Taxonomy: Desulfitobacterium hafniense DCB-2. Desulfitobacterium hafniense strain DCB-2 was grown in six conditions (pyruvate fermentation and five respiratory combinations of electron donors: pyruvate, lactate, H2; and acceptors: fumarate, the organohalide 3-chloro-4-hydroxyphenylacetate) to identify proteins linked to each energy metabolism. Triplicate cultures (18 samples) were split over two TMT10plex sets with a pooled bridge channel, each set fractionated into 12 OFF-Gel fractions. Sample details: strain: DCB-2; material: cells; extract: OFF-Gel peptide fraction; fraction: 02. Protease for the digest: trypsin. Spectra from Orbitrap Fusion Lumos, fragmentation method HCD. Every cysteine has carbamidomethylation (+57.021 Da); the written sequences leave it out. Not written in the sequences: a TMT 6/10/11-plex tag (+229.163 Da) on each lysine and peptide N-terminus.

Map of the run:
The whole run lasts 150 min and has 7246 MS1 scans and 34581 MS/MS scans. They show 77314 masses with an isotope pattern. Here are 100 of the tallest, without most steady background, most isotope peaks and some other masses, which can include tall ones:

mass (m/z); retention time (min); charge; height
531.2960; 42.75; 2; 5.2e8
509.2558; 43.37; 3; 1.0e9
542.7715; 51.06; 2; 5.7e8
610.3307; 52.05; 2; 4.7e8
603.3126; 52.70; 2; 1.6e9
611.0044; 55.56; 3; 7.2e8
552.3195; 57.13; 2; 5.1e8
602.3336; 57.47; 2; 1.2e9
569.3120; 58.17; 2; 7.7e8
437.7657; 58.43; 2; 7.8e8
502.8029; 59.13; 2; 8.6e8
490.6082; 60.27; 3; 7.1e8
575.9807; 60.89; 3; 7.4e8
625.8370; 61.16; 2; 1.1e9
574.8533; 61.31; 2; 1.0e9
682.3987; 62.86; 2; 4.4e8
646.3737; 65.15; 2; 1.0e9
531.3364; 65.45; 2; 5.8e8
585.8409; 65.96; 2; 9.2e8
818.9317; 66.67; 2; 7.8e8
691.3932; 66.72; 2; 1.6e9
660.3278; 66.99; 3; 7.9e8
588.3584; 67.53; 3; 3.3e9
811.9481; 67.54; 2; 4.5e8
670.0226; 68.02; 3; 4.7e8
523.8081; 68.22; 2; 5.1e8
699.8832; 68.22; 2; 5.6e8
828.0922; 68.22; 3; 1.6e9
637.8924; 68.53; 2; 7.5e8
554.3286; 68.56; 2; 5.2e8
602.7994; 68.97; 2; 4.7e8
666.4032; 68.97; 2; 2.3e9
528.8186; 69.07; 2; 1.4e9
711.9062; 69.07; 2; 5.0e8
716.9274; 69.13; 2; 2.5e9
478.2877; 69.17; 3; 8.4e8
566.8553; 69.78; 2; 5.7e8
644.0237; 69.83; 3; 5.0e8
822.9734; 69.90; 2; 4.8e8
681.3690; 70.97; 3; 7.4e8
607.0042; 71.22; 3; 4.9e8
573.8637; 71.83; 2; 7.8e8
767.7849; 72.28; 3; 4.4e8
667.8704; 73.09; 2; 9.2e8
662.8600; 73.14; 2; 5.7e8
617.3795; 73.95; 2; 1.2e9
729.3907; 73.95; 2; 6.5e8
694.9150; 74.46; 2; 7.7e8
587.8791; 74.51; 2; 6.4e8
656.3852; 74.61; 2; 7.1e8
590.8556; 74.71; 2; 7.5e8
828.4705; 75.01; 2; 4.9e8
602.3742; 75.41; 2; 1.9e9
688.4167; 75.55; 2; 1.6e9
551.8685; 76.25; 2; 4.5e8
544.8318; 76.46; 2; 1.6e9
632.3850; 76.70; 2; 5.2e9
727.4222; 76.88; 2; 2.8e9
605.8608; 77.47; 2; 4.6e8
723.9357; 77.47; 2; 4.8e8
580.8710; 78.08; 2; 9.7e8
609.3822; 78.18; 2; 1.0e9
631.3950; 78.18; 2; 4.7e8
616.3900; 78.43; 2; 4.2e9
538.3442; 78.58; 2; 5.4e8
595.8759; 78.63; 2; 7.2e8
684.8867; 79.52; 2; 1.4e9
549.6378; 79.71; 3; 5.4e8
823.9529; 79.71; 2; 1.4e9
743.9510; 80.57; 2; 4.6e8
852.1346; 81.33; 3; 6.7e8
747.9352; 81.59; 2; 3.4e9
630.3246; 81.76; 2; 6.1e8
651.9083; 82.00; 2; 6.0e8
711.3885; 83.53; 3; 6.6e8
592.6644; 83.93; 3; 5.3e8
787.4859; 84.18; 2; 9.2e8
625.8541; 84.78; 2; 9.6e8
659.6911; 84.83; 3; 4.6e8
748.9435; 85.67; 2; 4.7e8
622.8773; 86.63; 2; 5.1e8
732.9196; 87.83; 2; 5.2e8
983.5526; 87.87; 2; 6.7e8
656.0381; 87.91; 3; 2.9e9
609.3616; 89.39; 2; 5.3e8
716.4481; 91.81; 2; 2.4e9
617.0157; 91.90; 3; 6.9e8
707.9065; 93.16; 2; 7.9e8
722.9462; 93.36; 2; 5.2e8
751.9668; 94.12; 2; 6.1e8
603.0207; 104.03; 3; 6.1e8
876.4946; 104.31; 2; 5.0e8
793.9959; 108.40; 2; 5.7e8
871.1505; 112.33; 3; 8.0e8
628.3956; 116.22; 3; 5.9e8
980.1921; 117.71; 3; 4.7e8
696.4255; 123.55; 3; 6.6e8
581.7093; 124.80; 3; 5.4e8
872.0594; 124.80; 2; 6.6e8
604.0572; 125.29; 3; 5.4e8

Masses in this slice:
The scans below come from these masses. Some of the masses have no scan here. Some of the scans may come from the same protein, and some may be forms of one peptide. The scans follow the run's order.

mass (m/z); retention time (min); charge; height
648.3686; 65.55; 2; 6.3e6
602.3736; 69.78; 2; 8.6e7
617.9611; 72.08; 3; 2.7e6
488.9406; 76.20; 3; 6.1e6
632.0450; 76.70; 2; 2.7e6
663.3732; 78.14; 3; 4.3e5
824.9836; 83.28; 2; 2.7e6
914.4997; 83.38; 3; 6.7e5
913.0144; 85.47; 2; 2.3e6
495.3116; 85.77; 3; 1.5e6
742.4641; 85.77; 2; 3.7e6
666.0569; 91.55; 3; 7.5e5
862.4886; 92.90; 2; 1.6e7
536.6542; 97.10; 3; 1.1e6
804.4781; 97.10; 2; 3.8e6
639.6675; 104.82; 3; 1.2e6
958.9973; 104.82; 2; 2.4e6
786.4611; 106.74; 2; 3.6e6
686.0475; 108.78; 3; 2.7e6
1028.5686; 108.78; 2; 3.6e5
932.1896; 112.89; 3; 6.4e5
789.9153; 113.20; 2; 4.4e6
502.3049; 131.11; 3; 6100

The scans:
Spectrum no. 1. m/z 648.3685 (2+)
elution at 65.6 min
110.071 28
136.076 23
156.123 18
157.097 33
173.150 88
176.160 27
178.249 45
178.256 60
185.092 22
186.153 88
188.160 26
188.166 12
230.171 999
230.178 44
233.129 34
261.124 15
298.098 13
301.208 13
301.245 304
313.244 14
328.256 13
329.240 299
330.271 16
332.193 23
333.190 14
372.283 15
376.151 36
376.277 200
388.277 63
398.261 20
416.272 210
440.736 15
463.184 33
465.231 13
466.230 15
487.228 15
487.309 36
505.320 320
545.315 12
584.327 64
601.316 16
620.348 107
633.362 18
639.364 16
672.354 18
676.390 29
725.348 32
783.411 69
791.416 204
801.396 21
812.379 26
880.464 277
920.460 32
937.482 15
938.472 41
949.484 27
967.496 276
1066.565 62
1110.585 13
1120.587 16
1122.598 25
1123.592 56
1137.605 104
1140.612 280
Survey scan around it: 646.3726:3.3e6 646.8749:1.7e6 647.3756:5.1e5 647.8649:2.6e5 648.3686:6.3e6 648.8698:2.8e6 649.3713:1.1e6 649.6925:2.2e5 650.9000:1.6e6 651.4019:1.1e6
Fragment matches:
y1 +K	376.277
y2 +E	505.320
y3 +D	620.348
y4 +Y	783.411
y5 +P	880.464
y5(2+)	440.736
y6 +S	967.496
b1 +V	329.240
b2 +S	416.272
b4 +PY	676.390
b5 +D	791.416
b6 +E	920.460
y2-H2O	487.309
y6-H2O	949.484
b2-H2O	398.261
a1	301.245
a2	388.277
p-H2O(2+)	639.364
int(SP-CO)	157.097
int(SP)	185.092
int(PY-CO)	233.129
int(PY)	261.124
int(PYD)	376.151
int(SPYD)	463.184
imm. Y	136.076
cleaved tag	230.171
Best match: VSPYDEK
P(correct): 0.99
From: Arylsulfotransferase (Dhaf_0171, B8FZF6)

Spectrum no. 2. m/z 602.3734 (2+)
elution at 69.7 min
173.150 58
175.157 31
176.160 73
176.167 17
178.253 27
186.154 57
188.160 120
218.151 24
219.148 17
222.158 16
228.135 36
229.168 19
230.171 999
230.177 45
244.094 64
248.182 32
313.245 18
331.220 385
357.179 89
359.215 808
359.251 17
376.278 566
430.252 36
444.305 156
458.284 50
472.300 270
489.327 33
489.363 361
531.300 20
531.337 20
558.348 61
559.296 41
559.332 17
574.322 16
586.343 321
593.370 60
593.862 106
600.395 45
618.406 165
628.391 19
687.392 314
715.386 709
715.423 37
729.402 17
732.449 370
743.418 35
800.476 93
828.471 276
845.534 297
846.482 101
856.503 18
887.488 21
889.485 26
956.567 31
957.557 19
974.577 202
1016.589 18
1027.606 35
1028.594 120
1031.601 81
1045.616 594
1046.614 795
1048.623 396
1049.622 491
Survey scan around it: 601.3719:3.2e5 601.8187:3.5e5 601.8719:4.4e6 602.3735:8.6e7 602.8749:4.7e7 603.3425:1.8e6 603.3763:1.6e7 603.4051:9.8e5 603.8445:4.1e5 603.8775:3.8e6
Fragment matches: nothing assigned
Best match: unidentified

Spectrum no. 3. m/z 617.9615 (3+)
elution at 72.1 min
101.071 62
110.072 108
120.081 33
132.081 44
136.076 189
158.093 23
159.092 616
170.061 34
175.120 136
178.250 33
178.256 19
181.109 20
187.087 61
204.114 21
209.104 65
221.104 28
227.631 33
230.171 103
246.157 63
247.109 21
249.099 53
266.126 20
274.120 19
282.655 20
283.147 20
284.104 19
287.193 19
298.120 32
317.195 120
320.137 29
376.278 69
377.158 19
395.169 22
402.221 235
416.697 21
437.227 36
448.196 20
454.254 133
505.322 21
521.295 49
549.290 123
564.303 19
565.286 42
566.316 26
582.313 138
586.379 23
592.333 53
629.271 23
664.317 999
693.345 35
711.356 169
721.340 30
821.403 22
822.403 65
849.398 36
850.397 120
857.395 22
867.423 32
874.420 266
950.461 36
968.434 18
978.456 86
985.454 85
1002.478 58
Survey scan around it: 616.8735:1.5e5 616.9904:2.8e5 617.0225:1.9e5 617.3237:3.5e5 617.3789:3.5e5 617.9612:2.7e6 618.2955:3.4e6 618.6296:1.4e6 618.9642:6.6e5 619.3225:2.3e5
Fragment matches:
y1 +R	175.120
y2 +A	246.157
y3 +A	317.195
y4 +H	454.254
y4(2+)	227.631
y5 +Q	582.313
y6 +E	711.356
y7 +Y	874.420
y8 +Q	1002.478
b1 +G	287.193
b2 +D	402.221
b3 +F	549.290
b4 +D	664.317
b5 +W	850.397
b6 +Q	978.456
y1-NH3	158.093
y4-NH3	437.227
y5-NH3	565.286
y5-NH3(2+)	283.147
y6-H2O	693.345
y7-NH3	857.395
y8-NH3	985.454
a3	521.295
a5	822.403
a6	950.461
int(HA-CO)	181.109
int(HA)	209.104
int(QH)	266.126
int(EQH-H2O)	377.158
int(EQH)	395.169
imm. Q	101.071
imm. H	110.072
imm. F	120.081
imm. Y	136.076
imm. W	159.092
cleaved tag	230.171
Best match: GDFDWQYEQHAAR
P(correct): 0.99
From: Arylsulfotransferase (Dhaf_0171, B8FZF6)

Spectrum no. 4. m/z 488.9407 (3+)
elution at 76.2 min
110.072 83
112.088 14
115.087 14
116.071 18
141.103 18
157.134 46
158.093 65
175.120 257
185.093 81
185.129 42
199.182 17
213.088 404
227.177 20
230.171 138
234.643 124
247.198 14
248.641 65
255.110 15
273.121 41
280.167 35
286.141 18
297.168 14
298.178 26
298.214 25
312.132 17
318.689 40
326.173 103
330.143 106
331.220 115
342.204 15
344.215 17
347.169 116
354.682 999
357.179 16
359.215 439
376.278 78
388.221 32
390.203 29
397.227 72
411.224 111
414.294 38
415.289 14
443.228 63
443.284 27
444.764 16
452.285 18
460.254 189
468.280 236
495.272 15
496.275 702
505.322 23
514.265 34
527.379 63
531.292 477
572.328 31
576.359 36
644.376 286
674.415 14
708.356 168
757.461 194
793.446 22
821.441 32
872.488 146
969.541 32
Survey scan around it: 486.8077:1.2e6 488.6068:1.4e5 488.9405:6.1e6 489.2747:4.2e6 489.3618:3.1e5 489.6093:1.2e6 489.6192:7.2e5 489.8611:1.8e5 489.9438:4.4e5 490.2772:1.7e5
Fragment matches:
y1 +R	175.120
y3 +GD	347.169
y4 +L	460.254
y5 +A	531.292
y6 +L	644.376
y7 +L	757.461
y8 +D	872.488
y9 +P	969.541
b1 +E	359.215
b2 +H	496.275
b2(2+)	248.641
b3(2+) +P	297.168
b4 +D	708.356
b4(2+)	354.682
b5 +L	821.441
b5(2+)	411.224
y1-NH3	158.093
y2-NH3	273.121
y3-NH3	330.143
y4-NH3	443.228
y5-NH3	514.265
a1	331.220
a2	468.280
a5	793.446
int(LA-CO)	157.134
int(PD-CO)	185.093
int(LA)	185.129
int(LL-CO)	199.182
int(PD)	213.088
int(LL)	227.177
int(LGD)	286.141
int(LLA)	298.214
int(PDL)	326.173
int(DLL)	342.204
int(ALGD)	357.179
imm. H	110.072
imm. R-NH3	112.088
cleaved tag	230.171
Best match: EHPDLLALGDR
P(correct): 0.99
From: Transcriptional regulator, TetR family (Dhaf_4675, B8FXS1)

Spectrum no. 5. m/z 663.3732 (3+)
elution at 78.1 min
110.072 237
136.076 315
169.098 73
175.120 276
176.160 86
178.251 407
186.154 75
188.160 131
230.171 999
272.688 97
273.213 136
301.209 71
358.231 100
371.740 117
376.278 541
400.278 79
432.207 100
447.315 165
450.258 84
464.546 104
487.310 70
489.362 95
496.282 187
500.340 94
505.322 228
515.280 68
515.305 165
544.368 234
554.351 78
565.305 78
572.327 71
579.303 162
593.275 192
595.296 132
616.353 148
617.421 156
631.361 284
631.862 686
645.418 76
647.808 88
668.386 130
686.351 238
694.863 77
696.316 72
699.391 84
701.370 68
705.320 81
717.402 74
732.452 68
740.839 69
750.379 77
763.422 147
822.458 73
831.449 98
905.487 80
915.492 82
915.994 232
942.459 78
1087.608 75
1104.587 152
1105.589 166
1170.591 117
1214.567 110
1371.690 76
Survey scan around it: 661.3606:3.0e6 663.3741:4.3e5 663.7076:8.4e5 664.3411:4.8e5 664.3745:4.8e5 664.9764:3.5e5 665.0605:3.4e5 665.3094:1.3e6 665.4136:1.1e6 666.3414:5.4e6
Fragment matches:
y1 +K	376.278
y2 +A	447.315
y4 +AV	617.421
y5 +D	732.452
b3 +VEN	572.327
b10	1371.690
b4-NH3	668.386
cleaved tag	230.171
Best match: VENLVEDVEDAVAK
P(correct): 0.75
From: Fumarate reductase/succinate dehydrogenase flavoprotein domain protein (Dhaf_2203, B8FSM6), if the peptide is right

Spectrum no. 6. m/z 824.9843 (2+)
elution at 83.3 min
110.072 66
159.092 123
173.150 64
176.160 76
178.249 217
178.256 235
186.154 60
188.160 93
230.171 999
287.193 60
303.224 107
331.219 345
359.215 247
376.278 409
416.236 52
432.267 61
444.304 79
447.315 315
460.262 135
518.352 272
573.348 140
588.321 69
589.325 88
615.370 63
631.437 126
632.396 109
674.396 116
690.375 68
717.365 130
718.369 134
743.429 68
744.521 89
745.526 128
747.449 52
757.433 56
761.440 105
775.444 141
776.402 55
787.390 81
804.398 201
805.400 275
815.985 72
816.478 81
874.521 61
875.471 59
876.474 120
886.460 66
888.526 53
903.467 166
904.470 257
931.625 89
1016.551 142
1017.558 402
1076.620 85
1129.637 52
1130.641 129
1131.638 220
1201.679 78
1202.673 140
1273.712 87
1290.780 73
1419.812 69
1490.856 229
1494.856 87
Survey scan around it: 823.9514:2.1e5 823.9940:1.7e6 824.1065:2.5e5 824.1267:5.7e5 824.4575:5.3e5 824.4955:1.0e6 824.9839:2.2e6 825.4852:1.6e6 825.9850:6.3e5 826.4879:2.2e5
Fragment matches:
y1 +K	376.278
y2 +A	447.315
y3 +A	518.352
y4 +N	632.396
y5 +E	761.440
y6 +I	874.521
y8 +TT	1076.620
b1 +T	331.219
b2 +I	444.304
b3 +E	573.348
b4 +T	674.396
b5 +T	775.444
b6 +I	888.526
y4-NH3	615.370
y5-H2O	743.429
b5-H2O	757.433
a1	303.224
a5	747.449
p-H2O(2+)	815.985
p-NH3(2+)	816.478
cleaved tag	230.171
Best match: TIETTIENAAK
P(correct): 0.99
From: Putative GTP-binding protein (Dhaf_0124, B8FZB0)

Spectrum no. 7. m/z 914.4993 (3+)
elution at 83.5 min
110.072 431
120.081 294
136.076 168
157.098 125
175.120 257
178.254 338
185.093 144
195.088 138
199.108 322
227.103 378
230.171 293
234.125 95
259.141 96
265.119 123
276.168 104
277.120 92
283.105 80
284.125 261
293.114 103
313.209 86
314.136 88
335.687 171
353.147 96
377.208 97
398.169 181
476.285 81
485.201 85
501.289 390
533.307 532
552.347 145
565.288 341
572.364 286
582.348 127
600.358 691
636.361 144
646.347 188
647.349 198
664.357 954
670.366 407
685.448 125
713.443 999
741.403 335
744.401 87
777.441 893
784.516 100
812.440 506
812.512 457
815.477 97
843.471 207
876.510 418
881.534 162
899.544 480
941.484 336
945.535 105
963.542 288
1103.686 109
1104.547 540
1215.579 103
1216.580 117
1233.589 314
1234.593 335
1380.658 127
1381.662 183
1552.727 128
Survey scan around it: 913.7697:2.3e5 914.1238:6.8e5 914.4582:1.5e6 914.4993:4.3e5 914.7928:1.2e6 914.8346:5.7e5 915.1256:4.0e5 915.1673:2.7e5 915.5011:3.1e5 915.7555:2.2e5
Fragment matches: nothing assigned
Best match: unassigned

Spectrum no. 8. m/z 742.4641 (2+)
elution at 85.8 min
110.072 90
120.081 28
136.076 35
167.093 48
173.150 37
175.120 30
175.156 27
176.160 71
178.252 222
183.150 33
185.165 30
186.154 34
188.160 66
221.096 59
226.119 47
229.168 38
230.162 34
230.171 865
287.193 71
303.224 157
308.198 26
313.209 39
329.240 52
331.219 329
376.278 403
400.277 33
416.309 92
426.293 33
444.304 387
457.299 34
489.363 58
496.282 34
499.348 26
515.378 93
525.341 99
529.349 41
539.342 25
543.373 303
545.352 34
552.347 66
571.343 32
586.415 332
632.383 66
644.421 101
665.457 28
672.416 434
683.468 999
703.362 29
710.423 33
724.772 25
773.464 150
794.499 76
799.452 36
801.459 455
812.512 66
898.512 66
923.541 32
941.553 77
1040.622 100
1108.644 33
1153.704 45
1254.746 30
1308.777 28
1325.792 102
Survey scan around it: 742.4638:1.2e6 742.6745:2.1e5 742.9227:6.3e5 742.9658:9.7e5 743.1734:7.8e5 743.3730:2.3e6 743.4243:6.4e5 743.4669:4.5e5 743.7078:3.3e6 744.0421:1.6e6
Fragment matches:
y1 +K	376.278
y2 +L	489.363
y3 +P	586.415
y4 +P	683.468
y5 +E	812.512
y6 +E	941.553
y7 +V	1040.622
y8 +L	1153.704
b1 +T	331.219
b2 +L	444.304
b3 +V	543.373
b4 +E	672.416
b5 +E	801.459
b6 +P	898.512
b8 +PL	1108.644
y4-H2O	665.457
y5-H2O	794.499
y6-H2O	923.541
b2-H2O	426.293
a1	303.224
a2	416.309
a3	515.378
a4	644.421
a5	773.464
int(PPL)	308.198
cleaved tag	230.171
Best match: TLVEEPPLK
P(correct): 0.99
From: Protein DltD (Dhaf_0168, B8FZF3)

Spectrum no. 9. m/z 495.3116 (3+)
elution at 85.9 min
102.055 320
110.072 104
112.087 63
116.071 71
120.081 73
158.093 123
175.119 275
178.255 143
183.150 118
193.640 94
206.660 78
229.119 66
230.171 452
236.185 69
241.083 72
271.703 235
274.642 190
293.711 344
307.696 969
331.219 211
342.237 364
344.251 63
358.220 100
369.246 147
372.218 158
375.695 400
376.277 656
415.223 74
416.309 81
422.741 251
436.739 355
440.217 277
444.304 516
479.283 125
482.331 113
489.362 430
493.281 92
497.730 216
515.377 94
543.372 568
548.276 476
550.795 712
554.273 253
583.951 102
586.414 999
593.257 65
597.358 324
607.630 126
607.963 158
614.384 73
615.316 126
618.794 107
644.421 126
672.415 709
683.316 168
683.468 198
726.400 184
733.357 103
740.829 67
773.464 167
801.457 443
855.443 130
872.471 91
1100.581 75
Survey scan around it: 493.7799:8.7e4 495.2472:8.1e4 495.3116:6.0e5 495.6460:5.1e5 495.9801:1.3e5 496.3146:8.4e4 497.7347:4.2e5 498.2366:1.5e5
The same neutral mass as scan 8, at another charge and at about the same time. Shared peaks include scan 8's b2, b3, b4, b5, y1, y2, y3 and y4.
Fragment matches:
y1 +K	376.277
y2 +L	489.362
y3 +P	586.414
y3(2+)	293.711
y4 +P	683.468
y4(2+)	342.237
b1 +T	331.219
b2 +L	444.304
b3 +V	543.372
b4 +E	672.415
b5 +E	801.457
a2	416.309
a3	515.377
a4	644.421
a5	773.464
imm. E	102.055
cleaved tag	230.171
Best match: TLVEEPPLK
P(correct): 0.99
From: Protein DltD (Dhaf_0168, B8FZF3)

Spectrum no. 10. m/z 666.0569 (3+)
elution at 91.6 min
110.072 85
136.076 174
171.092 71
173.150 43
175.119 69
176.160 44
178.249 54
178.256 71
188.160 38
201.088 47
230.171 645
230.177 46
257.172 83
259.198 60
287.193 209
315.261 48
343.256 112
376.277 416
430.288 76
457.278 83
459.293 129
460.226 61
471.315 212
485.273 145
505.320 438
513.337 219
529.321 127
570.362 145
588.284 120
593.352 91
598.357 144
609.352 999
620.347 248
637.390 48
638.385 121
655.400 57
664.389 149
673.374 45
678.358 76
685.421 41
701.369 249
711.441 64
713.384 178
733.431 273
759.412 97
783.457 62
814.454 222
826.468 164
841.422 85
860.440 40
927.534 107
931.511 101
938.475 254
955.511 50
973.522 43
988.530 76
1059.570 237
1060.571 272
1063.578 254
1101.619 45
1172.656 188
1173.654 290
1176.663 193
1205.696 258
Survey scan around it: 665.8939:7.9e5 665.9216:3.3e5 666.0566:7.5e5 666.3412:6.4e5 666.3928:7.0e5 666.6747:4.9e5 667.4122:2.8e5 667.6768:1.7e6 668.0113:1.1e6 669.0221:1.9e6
Fragment matches:
y1 +K	376.277
y2 +H	513.337
y2(2+)	257.172
b2 +DD	460.226
b3 +Q	588.284
b4 +L	701.369
b5 +I	814.454
b6 +I	927.534
a4	673.374
imm. H	110.072
cleaved tag	230.171
Best match: DDQLIIINESIHK
P(correct): 0.99
From: Sigma54 specific transcriptional regulator, Fis family (Dhaf_0585, B8FV05)

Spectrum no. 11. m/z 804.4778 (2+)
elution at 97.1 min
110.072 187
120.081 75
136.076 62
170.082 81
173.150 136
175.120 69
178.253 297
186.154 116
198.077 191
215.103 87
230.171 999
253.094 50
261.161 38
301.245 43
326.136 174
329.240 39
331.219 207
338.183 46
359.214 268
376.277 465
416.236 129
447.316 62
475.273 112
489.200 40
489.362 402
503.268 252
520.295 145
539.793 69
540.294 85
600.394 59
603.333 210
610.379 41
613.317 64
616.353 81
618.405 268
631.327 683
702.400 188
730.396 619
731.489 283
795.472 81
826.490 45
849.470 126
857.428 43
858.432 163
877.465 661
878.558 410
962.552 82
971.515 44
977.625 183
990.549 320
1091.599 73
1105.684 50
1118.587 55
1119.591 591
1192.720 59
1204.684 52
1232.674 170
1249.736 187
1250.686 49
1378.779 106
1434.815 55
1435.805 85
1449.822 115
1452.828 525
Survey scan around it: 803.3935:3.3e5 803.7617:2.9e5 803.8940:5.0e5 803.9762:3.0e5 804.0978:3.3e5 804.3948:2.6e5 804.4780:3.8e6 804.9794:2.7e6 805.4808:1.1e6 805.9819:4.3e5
Fragment matches:
y1 +K	376.277
y2 +L	489.362
y3 +E	618.405
y4 +L	731.489
y5 +F	878.558
y6 +V	977.625
y7 +Q	1105.684
y8 +S	1192.720
y9 +G	1249.736
b1 +E	359.214
b2 +G	416.236
b3 +S	503.268
b4 +Q	631.327
b5 +V	730.396
b6 +F	877.465
b7 +L	990.549
b8 +E	1119.591
b9 +L	1232.674
y3-H2O	600.394
b4-H2O	613.317
a1	331.219
a3	475.273
a4	603.333
a5	702.400
a6	849.470
a7	962.552
a8	1091.599
a9	1204.684
p-H2O(2+)	795.472
int(FL)	261.161
imm. F	120.081
cleaved tag	230.171
Best match: EGSQVFLELK
P(correct): 0.99
From: Arylsulfotransferase (Dhaf_0171, B8FZF6)

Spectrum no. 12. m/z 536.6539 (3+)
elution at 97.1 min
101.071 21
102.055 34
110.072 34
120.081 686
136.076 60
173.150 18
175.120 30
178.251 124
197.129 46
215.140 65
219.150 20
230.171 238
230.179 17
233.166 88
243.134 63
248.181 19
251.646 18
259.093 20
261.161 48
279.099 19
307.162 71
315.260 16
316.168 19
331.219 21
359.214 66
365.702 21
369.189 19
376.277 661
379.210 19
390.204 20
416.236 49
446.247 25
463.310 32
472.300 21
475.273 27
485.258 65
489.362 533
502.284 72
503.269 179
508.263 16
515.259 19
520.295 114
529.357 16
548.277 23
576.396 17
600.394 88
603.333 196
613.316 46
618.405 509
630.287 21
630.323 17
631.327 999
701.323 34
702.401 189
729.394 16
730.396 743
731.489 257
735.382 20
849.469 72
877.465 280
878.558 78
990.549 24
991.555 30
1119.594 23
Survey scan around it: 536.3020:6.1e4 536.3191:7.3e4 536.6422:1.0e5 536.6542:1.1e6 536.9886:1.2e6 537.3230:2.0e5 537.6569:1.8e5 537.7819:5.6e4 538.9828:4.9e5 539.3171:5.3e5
The same neutral mass as scan 11, at another charge and at about the same time. Recurring here: scan 11's b6, b7, b8, y1, y2, y3, y4 and y5.
Fragment matches:
y1 +K	376.277
y2 +L	489.362
y3 +E	618.405
y4 +L	731.489
y5 +F	878.558
b1 +E	359.214
b2 +G	416.236
b3 +S	503.269
b4 +Q	631.327
b5 +V	730.396
b6 +F	877.465
b7 +L	990.549
b8 +E	1119.594
y3-H2O	600.394
b3-H2O	485.258
b4-H2O	613.316
a1	331.219
a3	475.273
a4	603.333
a5	702.401
a6	849.469
int(LE-CO)	215.140
int(FL-CO)	233.166
int(LE)	243.134
int(FL)	261.161
int(FLE)	390.204
imm. Q	101.071
imm. E	102.055
imm. F	120.081
cleaved tag	230.171
b7 isotope	991.555
Best match: EGSQVFLELK
P(correct): 0.99
From: Arylsulfotransferase (Dhaf_0171, B8FZF6)

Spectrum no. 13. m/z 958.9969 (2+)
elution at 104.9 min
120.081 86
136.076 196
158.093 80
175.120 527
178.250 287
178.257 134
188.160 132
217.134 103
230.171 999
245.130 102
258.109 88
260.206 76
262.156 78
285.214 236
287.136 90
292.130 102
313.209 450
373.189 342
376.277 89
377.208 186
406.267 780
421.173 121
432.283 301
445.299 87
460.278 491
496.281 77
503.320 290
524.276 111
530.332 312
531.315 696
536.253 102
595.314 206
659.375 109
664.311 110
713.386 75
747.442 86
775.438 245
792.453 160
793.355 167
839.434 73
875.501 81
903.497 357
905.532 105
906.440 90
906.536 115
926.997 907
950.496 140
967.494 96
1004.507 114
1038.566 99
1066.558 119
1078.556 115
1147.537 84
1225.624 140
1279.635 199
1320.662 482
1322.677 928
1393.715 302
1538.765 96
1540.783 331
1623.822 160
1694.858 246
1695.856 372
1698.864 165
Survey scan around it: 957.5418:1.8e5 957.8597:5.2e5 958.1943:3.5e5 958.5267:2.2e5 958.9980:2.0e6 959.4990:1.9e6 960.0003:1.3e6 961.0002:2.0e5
Fragment matches:
y1 +R	175.120
y4 +LIE	530.332
y5 +E	659.375
y7 +YQ	950.496
y8 +Q	1078.556
y9 +F	1225.624
y10 +P	1322.677
y11 +A	1393.715
y12 +F	1540.783
b1 +M[Oxidation]	377.208
b2 +F	524.276
b3 +A	595.314
b5 +PF	839.434
b6 +Q	967.494
y1-NH3	158.093
y2-NH3	287.136
b2-CH4SO	460.278
b3-CH4SO	531.315
b5-CH4SO	775.438
b6-CH4SO	903.497
b7-CH4SO	1066.558
a2	496.281
p-CH4SO(2+)	926.997
int(PFQ)	373.189
int(YQE)	421.173
int(PFQY)	536.253
int(PFQYQ)	664.311
int(PFQYQE)	793.355
imm. F	120.081
imm. Y	136.076
cleaved tag	230.171
Best match: M[Oxidation]FAPFQYQELIER
P(correct): 0.99
From: Probable nicotinate-nucleotide pyrophosphorylase [carboxylating] (Dhaf_0158, B8FZE3)

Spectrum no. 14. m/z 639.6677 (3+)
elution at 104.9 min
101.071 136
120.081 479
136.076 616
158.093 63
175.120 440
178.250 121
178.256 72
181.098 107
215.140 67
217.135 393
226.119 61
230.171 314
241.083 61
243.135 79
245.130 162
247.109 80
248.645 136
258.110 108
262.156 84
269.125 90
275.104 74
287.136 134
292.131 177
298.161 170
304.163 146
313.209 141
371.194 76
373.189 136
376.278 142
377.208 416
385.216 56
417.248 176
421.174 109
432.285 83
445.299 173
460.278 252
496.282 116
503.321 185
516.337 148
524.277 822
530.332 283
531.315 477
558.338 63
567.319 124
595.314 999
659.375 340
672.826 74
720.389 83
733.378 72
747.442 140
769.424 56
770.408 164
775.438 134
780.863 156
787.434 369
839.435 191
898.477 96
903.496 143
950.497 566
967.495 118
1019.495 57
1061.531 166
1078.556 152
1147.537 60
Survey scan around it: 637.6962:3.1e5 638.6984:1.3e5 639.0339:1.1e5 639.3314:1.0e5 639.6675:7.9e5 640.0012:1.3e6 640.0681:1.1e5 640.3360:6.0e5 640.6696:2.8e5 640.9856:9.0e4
The same neutral mass as scan 13, in a different charge state and at about the same time. Recurring here: that scan's b3, b5, b6, y1, y4, y5, y7 and y8.
Fragment matches:
y1 +R	175.120
y2 +E	304.163
y3 +I	417.248
y4 +L	530.332
y5 +E	659.375
y6 +Q	787.434
y7 +Y	950.497
y8 +Q	1078.556
b1 +M[Oxidation]	377.208
b2 +F	524.277
b3 +A	595.314
b5 +PF	839.435
b6 +Q	967.495
y1-NH3	158.093
y2-NH3	287.136
y6-H2O	769.424
y6-NH3	770.408
y6-H2O(2+)	385.216
y8-NH3	1061.531
b2-CH4SO	460.278
b3-CH4SO	531.315
b5-CH4SO	775.438
b6-CH4SO	903.496
a2	496.282
a3	567.319
int(EL-CO)	215.140
int(PF-CO)	217.135
int(EL)	243.135
int(PF)	245.130
int(QE)	258.110
int(QY)	292.131
int(QEL)	371.194
int(PFQ)	373.189
int(YQE)	421.174
imm. Q	101.071
imm. F	120.081
imm. Y	136.076
cleaved tag	230.171
Best match: M[Oxidation]FAPFQYQELIER
P(correct): 0.99
From: Probable nicotinate-nucleotide pyrophosphorylase [carboxylating] (Dhaf_0158, B8FZE3)

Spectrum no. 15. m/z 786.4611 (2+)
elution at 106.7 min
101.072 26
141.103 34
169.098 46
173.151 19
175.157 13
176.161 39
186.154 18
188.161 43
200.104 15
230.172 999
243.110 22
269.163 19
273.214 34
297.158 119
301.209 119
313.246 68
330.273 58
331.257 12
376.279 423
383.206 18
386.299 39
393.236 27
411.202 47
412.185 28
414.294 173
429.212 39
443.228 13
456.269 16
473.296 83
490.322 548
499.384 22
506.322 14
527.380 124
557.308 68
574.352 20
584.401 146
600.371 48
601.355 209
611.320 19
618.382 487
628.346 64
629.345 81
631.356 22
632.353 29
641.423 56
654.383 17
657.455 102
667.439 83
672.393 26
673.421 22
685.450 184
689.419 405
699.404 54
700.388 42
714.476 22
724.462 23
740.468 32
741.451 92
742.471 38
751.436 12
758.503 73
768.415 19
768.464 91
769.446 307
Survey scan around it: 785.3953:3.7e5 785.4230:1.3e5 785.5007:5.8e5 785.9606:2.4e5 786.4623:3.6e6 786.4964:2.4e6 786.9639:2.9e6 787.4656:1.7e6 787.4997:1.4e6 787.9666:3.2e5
Fragment matches:
y1 +K	376.279
b1 +Y	393.236
b2 +I	506.322
b4 +FD	768.415
y4-H2O	673.421
cleaved tag	230.172
Best match: YIFDLSVEK
P(correct): 0.90
From: Transcriptional regulator, TetR family (Dhaf_4675, B8FXS1)

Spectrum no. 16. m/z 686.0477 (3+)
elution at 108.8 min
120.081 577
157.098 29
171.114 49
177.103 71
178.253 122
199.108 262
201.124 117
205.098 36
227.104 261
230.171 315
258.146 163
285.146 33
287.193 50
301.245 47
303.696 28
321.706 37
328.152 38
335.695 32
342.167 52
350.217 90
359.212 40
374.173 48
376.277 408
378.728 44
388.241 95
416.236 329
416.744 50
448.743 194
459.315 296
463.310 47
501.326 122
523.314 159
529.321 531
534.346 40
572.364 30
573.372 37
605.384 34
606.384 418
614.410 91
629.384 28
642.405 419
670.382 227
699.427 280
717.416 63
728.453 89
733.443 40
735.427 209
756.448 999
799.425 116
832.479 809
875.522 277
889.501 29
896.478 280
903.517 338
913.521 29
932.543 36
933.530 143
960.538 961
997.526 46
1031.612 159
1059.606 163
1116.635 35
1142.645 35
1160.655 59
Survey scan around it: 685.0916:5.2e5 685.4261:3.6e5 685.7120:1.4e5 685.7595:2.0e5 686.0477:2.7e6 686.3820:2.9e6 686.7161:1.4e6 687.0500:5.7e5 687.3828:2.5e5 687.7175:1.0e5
Fragment matches:
y1 +K	376.277
y2 +M[Oxidation]	523.314
y3 +F	670.382
y3(2+)	335.695
y4 +E	799.425
y5 +P	896.478
y5(2+)	448.743
y6 +T	997.526
b1 +G	287.193
b2 +E	416.236
b3 +L	529.321
b4 +L	642.405
b5 +G	699.427
b6 +G	756.448
b7 +F	903.517
b8 +G	960.538
b9 +V	1059.606
b10 +T	1160.655
y2-CH4SO	459.315
y3-CH4SO	606.384
y3-CH4SO(2+)	303.696
y4-CH4SO	735.427
y5-CH4SO	832.479
y5-CH4SO(2+)	416.744
y6-CH4SO	933.530
b10-H2O	1142.645
a2	388.241
a3	501.326
a4	614.410
a6	728.453
a7	875.522
a8	932.543
a9	1031.612
int(GV)	157.098
int(LG)	171.114
int(GF-CO)	177.103
int(TP)	199.108
int(VT)	201.124
int(GF)	205.098
int(PE)	227.104
int(GVT)	258.146
int(TPE)	328.152
int(PEF)	374.173
imm. F	120.081
cleaved tag	230.171
Best match: GELLGGFGVTPEFM[Oxidation]K
P(correct): 0.99
From: Arylsulfotransferase (Dhaf_0171, B8FZF6)

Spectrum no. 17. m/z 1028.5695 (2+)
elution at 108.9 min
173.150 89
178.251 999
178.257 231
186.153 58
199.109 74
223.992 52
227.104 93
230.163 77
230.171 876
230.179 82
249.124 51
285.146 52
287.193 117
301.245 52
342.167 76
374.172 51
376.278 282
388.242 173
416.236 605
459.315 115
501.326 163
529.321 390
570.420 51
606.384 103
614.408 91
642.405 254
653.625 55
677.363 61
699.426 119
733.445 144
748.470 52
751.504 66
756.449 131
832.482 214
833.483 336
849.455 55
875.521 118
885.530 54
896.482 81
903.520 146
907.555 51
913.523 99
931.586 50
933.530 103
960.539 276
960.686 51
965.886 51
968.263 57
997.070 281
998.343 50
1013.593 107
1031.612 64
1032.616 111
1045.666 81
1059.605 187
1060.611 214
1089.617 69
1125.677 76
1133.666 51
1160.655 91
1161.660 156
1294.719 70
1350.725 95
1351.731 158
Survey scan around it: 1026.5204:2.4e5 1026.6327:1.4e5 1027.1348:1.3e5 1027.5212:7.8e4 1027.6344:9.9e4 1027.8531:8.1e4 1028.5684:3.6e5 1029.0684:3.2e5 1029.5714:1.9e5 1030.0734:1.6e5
The same neutral mass as scan 16, at another charge and at about the same time. Shared peaks include that scan's b5, b6, b7, b8, b9, b10, y1 and y5.
Fragment matches:
y1 +K	376.278
y5	896.482
b1 +G	287.193
b2 +E	416.236
b3 +L	529.321
b4 +L	642.405
b5 +G	699.426
b6 +G	756.449
b7 +F	903.520
b8 +G	960.539
b9 +V	1059.605
b10 +T	1160.655
y2-CH4SO	459.315
y3-CH4SO	606.384
y5-CH4SO	832.482
y6-CH4SO	933.530
y8-CH4SO	1089.617
y11-CH4SO	1350.725
a2	388.242
a3	501.326
a4	614.408
a7	875.521
a9	1031.612
int(PEF)	374.172
cleaved tag	230.171
b9 isotope	1060.611
Best match: GELLGGFGVTPEFM[Oxidation]K
P(correct): 0.99
From: Arylsulfotransferase (Dhaf_0171, B8FZF6)

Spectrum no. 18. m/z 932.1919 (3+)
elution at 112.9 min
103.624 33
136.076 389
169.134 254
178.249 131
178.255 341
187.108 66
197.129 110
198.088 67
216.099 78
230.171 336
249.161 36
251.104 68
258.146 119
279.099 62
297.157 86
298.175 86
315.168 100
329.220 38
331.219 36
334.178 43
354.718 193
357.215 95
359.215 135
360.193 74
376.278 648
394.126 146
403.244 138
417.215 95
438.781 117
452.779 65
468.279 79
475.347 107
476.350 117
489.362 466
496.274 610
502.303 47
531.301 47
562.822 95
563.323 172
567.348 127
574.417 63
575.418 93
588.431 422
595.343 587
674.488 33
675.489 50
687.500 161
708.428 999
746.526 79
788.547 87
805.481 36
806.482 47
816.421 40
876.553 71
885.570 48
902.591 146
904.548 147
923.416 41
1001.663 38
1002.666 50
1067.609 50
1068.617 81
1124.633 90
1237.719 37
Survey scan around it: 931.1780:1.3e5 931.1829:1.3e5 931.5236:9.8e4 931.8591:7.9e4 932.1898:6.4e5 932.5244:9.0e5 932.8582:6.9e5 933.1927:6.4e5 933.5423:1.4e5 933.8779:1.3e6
Fragment matches:
y1 +K	376.278
y2 +I	489.362
y3 +V	588.431
y4 +V	687.500
y5 +T	788.547
y6 +N	902.591
y7 +V	1001.663
b1 +E	359.215
b2 +H	496.274
b3 +V	595.343
b3(2+)	298.175
b4 +L	708.428
b4(2+)	354.718
b5 +P	805.481
b5(2+)	403.244
b6 +V	904.548
b6(2+)	452.779
b7 +Y	1067.609
b8 +G	1124.633
b8(2+)	562.822
b9 +L	1237.719
y6-NH3	885.570
a1	331.219
a2	468.279
a3	567.348
a6	876.553
int(PV-CO)	169.134
int(PV)	197.129
int(NT-H2O)	198.088
int(NT)	216.099
int(YD-CO)	251.104
int(YD)	279.099
int(VNT-H2O)	297.157
int(VNT)	315.168
int(YGL)	334.178
int(PVY)	360.193
int(YDD)	394.126
int(PVYG)	417.215
imm. Y	136.076
cleaved tag	230.171
Best match: EHVLPVYGLYDDYVNTVVIK
P(correct): 0.99
From: Arylsulfotransferase (Dhaf_0171, B8FZF6)

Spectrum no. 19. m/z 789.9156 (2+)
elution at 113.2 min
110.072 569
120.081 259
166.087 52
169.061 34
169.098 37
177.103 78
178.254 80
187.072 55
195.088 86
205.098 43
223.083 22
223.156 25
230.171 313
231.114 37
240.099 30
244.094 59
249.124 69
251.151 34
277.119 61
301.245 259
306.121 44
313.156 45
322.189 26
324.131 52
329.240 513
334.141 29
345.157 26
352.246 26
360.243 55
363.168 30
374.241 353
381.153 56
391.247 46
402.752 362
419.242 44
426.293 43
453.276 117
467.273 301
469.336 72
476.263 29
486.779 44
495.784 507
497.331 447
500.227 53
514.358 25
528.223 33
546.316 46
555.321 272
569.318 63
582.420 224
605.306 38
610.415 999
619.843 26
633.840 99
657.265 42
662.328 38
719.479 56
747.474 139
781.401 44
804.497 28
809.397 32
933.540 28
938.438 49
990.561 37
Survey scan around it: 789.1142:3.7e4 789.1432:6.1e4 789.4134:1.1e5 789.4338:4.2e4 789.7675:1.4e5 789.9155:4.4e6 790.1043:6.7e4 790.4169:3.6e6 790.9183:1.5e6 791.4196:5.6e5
Fragment matches:
y1 +F	166.087
y2 +F	313.156
b1 +V	329.240
b2 +P	426.293
b3 +A	497.331
b4 +L	610.415
b5 +H	747.474
b6 +G	804.497
b6(2+)	402.752
b7 +E	933.540
b7(2+)	467.273
b8 +G	990.561
b8(2+)	495.784
b9(2+) +F	569.318
b10(2+) +E	633.840
b8-H2O(2+)	486.779
a1	301.245
a3	469.336
a4	582.420
a5	719.479
p-NH3(2+)	781.401
int(GE-H2O)	169.061
int(PA)	169.098
int(GF-CO)	177.103
int(GE)	187.072
int(HG)	195.088
int(GF)	205.098
int(LH-CO)	223.156
int(GEG)	244.094
int(FE-CO)	249.124
int(LH)	251.151
int(FE)	277.119
int(HGE-H2O)	306.121
int(ALH)	322.189
int(HGE)	324.131
int(EGF)	334.141
int(HGEG)	381.153
int(PALH)	419.242
int(PALHG)	476.263
int(PALHGE)	605.306
imm. H	110.072
imm. F	120.081
cleaved tag	230.171
Best match: VPALHGEGFEFF
P(correct): 0.99
From: Transcriptional regulator, TetR family (Dhaf_4675, B8FXS1)

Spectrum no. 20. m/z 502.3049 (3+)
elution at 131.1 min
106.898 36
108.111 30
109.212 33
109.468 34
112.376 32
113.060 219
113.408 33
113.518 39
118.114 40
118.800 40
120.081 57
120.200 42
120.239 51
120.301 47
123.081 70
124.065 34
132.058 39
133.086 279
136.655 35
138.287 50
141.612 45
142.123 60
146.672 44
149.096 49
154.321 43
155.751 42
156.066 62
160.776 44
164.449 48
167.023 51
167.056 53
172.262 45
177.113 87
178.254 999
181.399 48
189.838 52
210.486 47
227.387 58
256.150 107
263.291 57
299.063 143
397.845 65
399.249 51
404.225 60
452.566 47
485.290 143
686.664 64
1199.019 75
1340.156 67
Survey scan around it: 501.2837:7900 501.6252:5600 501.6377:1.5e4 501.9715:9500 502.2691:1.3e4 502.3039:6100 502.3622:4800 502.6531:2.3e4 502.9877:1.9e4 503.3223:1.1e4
Fragment matches: nothing assigned
Best match: unidentified

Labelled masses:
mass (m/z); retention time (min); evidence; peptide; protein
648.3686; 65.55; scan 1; VSPYDEK; Arylsulfotransferase (B8FZF6)
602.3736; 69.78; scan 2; unknown; -
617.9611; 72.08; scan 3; GDFDWQYEQHAAR; Arylsulfotransferase (B8FZF6)
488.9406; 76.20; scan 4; EHPDLLALGDR; Transcriptional regulator, TetR family (B8FXS1)
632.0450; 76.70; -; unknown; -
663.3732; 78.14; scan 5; VENLVEDVEDAVAK (uncertain); Fumarate reductase/succinate dehydrogenase flavoprotein domain protein (B8FSM6), if the peptide is right
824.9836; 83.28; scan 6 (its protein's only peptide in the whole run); TIETTIENAAK; Putative GTP-binding protein (B8FZB0) (rests on one peptide)
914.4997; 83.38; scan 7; unknown; -
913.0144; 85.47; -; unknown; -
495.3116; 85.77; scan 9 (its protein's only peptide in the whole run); TLVEEPPLK; Protein DltD (B8FZF3) (rests on one peptide)
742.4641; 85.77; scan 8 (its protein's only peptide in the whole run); TLVEEPPLK; Protein DltD (B8FZF3) (rests on one peptide)
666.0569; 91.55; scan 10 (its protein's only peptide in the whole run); DDQLIIINESIHK; Sigma54 specific transcriptional regulator, Fis family (B8FV05) (rests on one peptide)
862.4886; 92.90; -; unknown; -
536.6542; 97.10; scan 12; EGSQVFLELK; Arylsulfotransferase (B8FZF6)
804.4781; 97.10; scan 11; EGSQVFLELK; Arylsulfotransferase (B8FZF6)
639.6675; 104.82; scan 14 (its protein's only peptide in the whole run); M[Oxidation]FAPFQYQELIER; Probable nicotinate-nucleotide pyrophosphorylase [carboxylating] (B8FZE3) (rests on one peptide)
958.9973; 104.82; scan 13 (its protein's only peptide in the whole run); M[Oxidation]FAPFQYQELIER; Probable nicotinate-nucleotide pyrophosphorylase [carboxylating] (B8FZE3) (rests on one peptide)
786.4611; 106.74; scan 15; YIFDLSVEK; Transcriptional regulator, TetR family (B8FXS1)
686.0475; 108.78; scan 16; GELLGGFGVTPEFM[Oxidation]K; Arylsulfotransferase (B8FZF6)
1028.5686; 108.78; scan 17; GELLGGFGVTPEFM[Oxidation]K; Arylsulfotransferase (B8FZF6)
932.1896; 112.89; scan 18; EHVLPVYGLYDDYVNTVVIK; Arylsulfotransferase (B8FZF6)
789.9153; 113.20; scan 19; VPALHGEGFEFF; Transcriptional regulator, TetR family (B8FXS1)
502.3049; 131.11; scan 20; unknown; -

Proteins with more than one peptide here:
- Scans 1, 3, 11, 12, 16, 17 and 18: 5 peptides of Arylsulfotransferase (Dhaf_0171, B8FZF6). These scans cover residues 84-103, 341-353, 492-498, 506-520 and 553-562 of its 626 residues.
- Scans 4, 15 and 19: 3 peptides of Transcriptional regulator, TetR family (Dhaf_4675, B8FXS1). These scans cover residues 62-70, 79-90 and 106-116 of its 217 residues.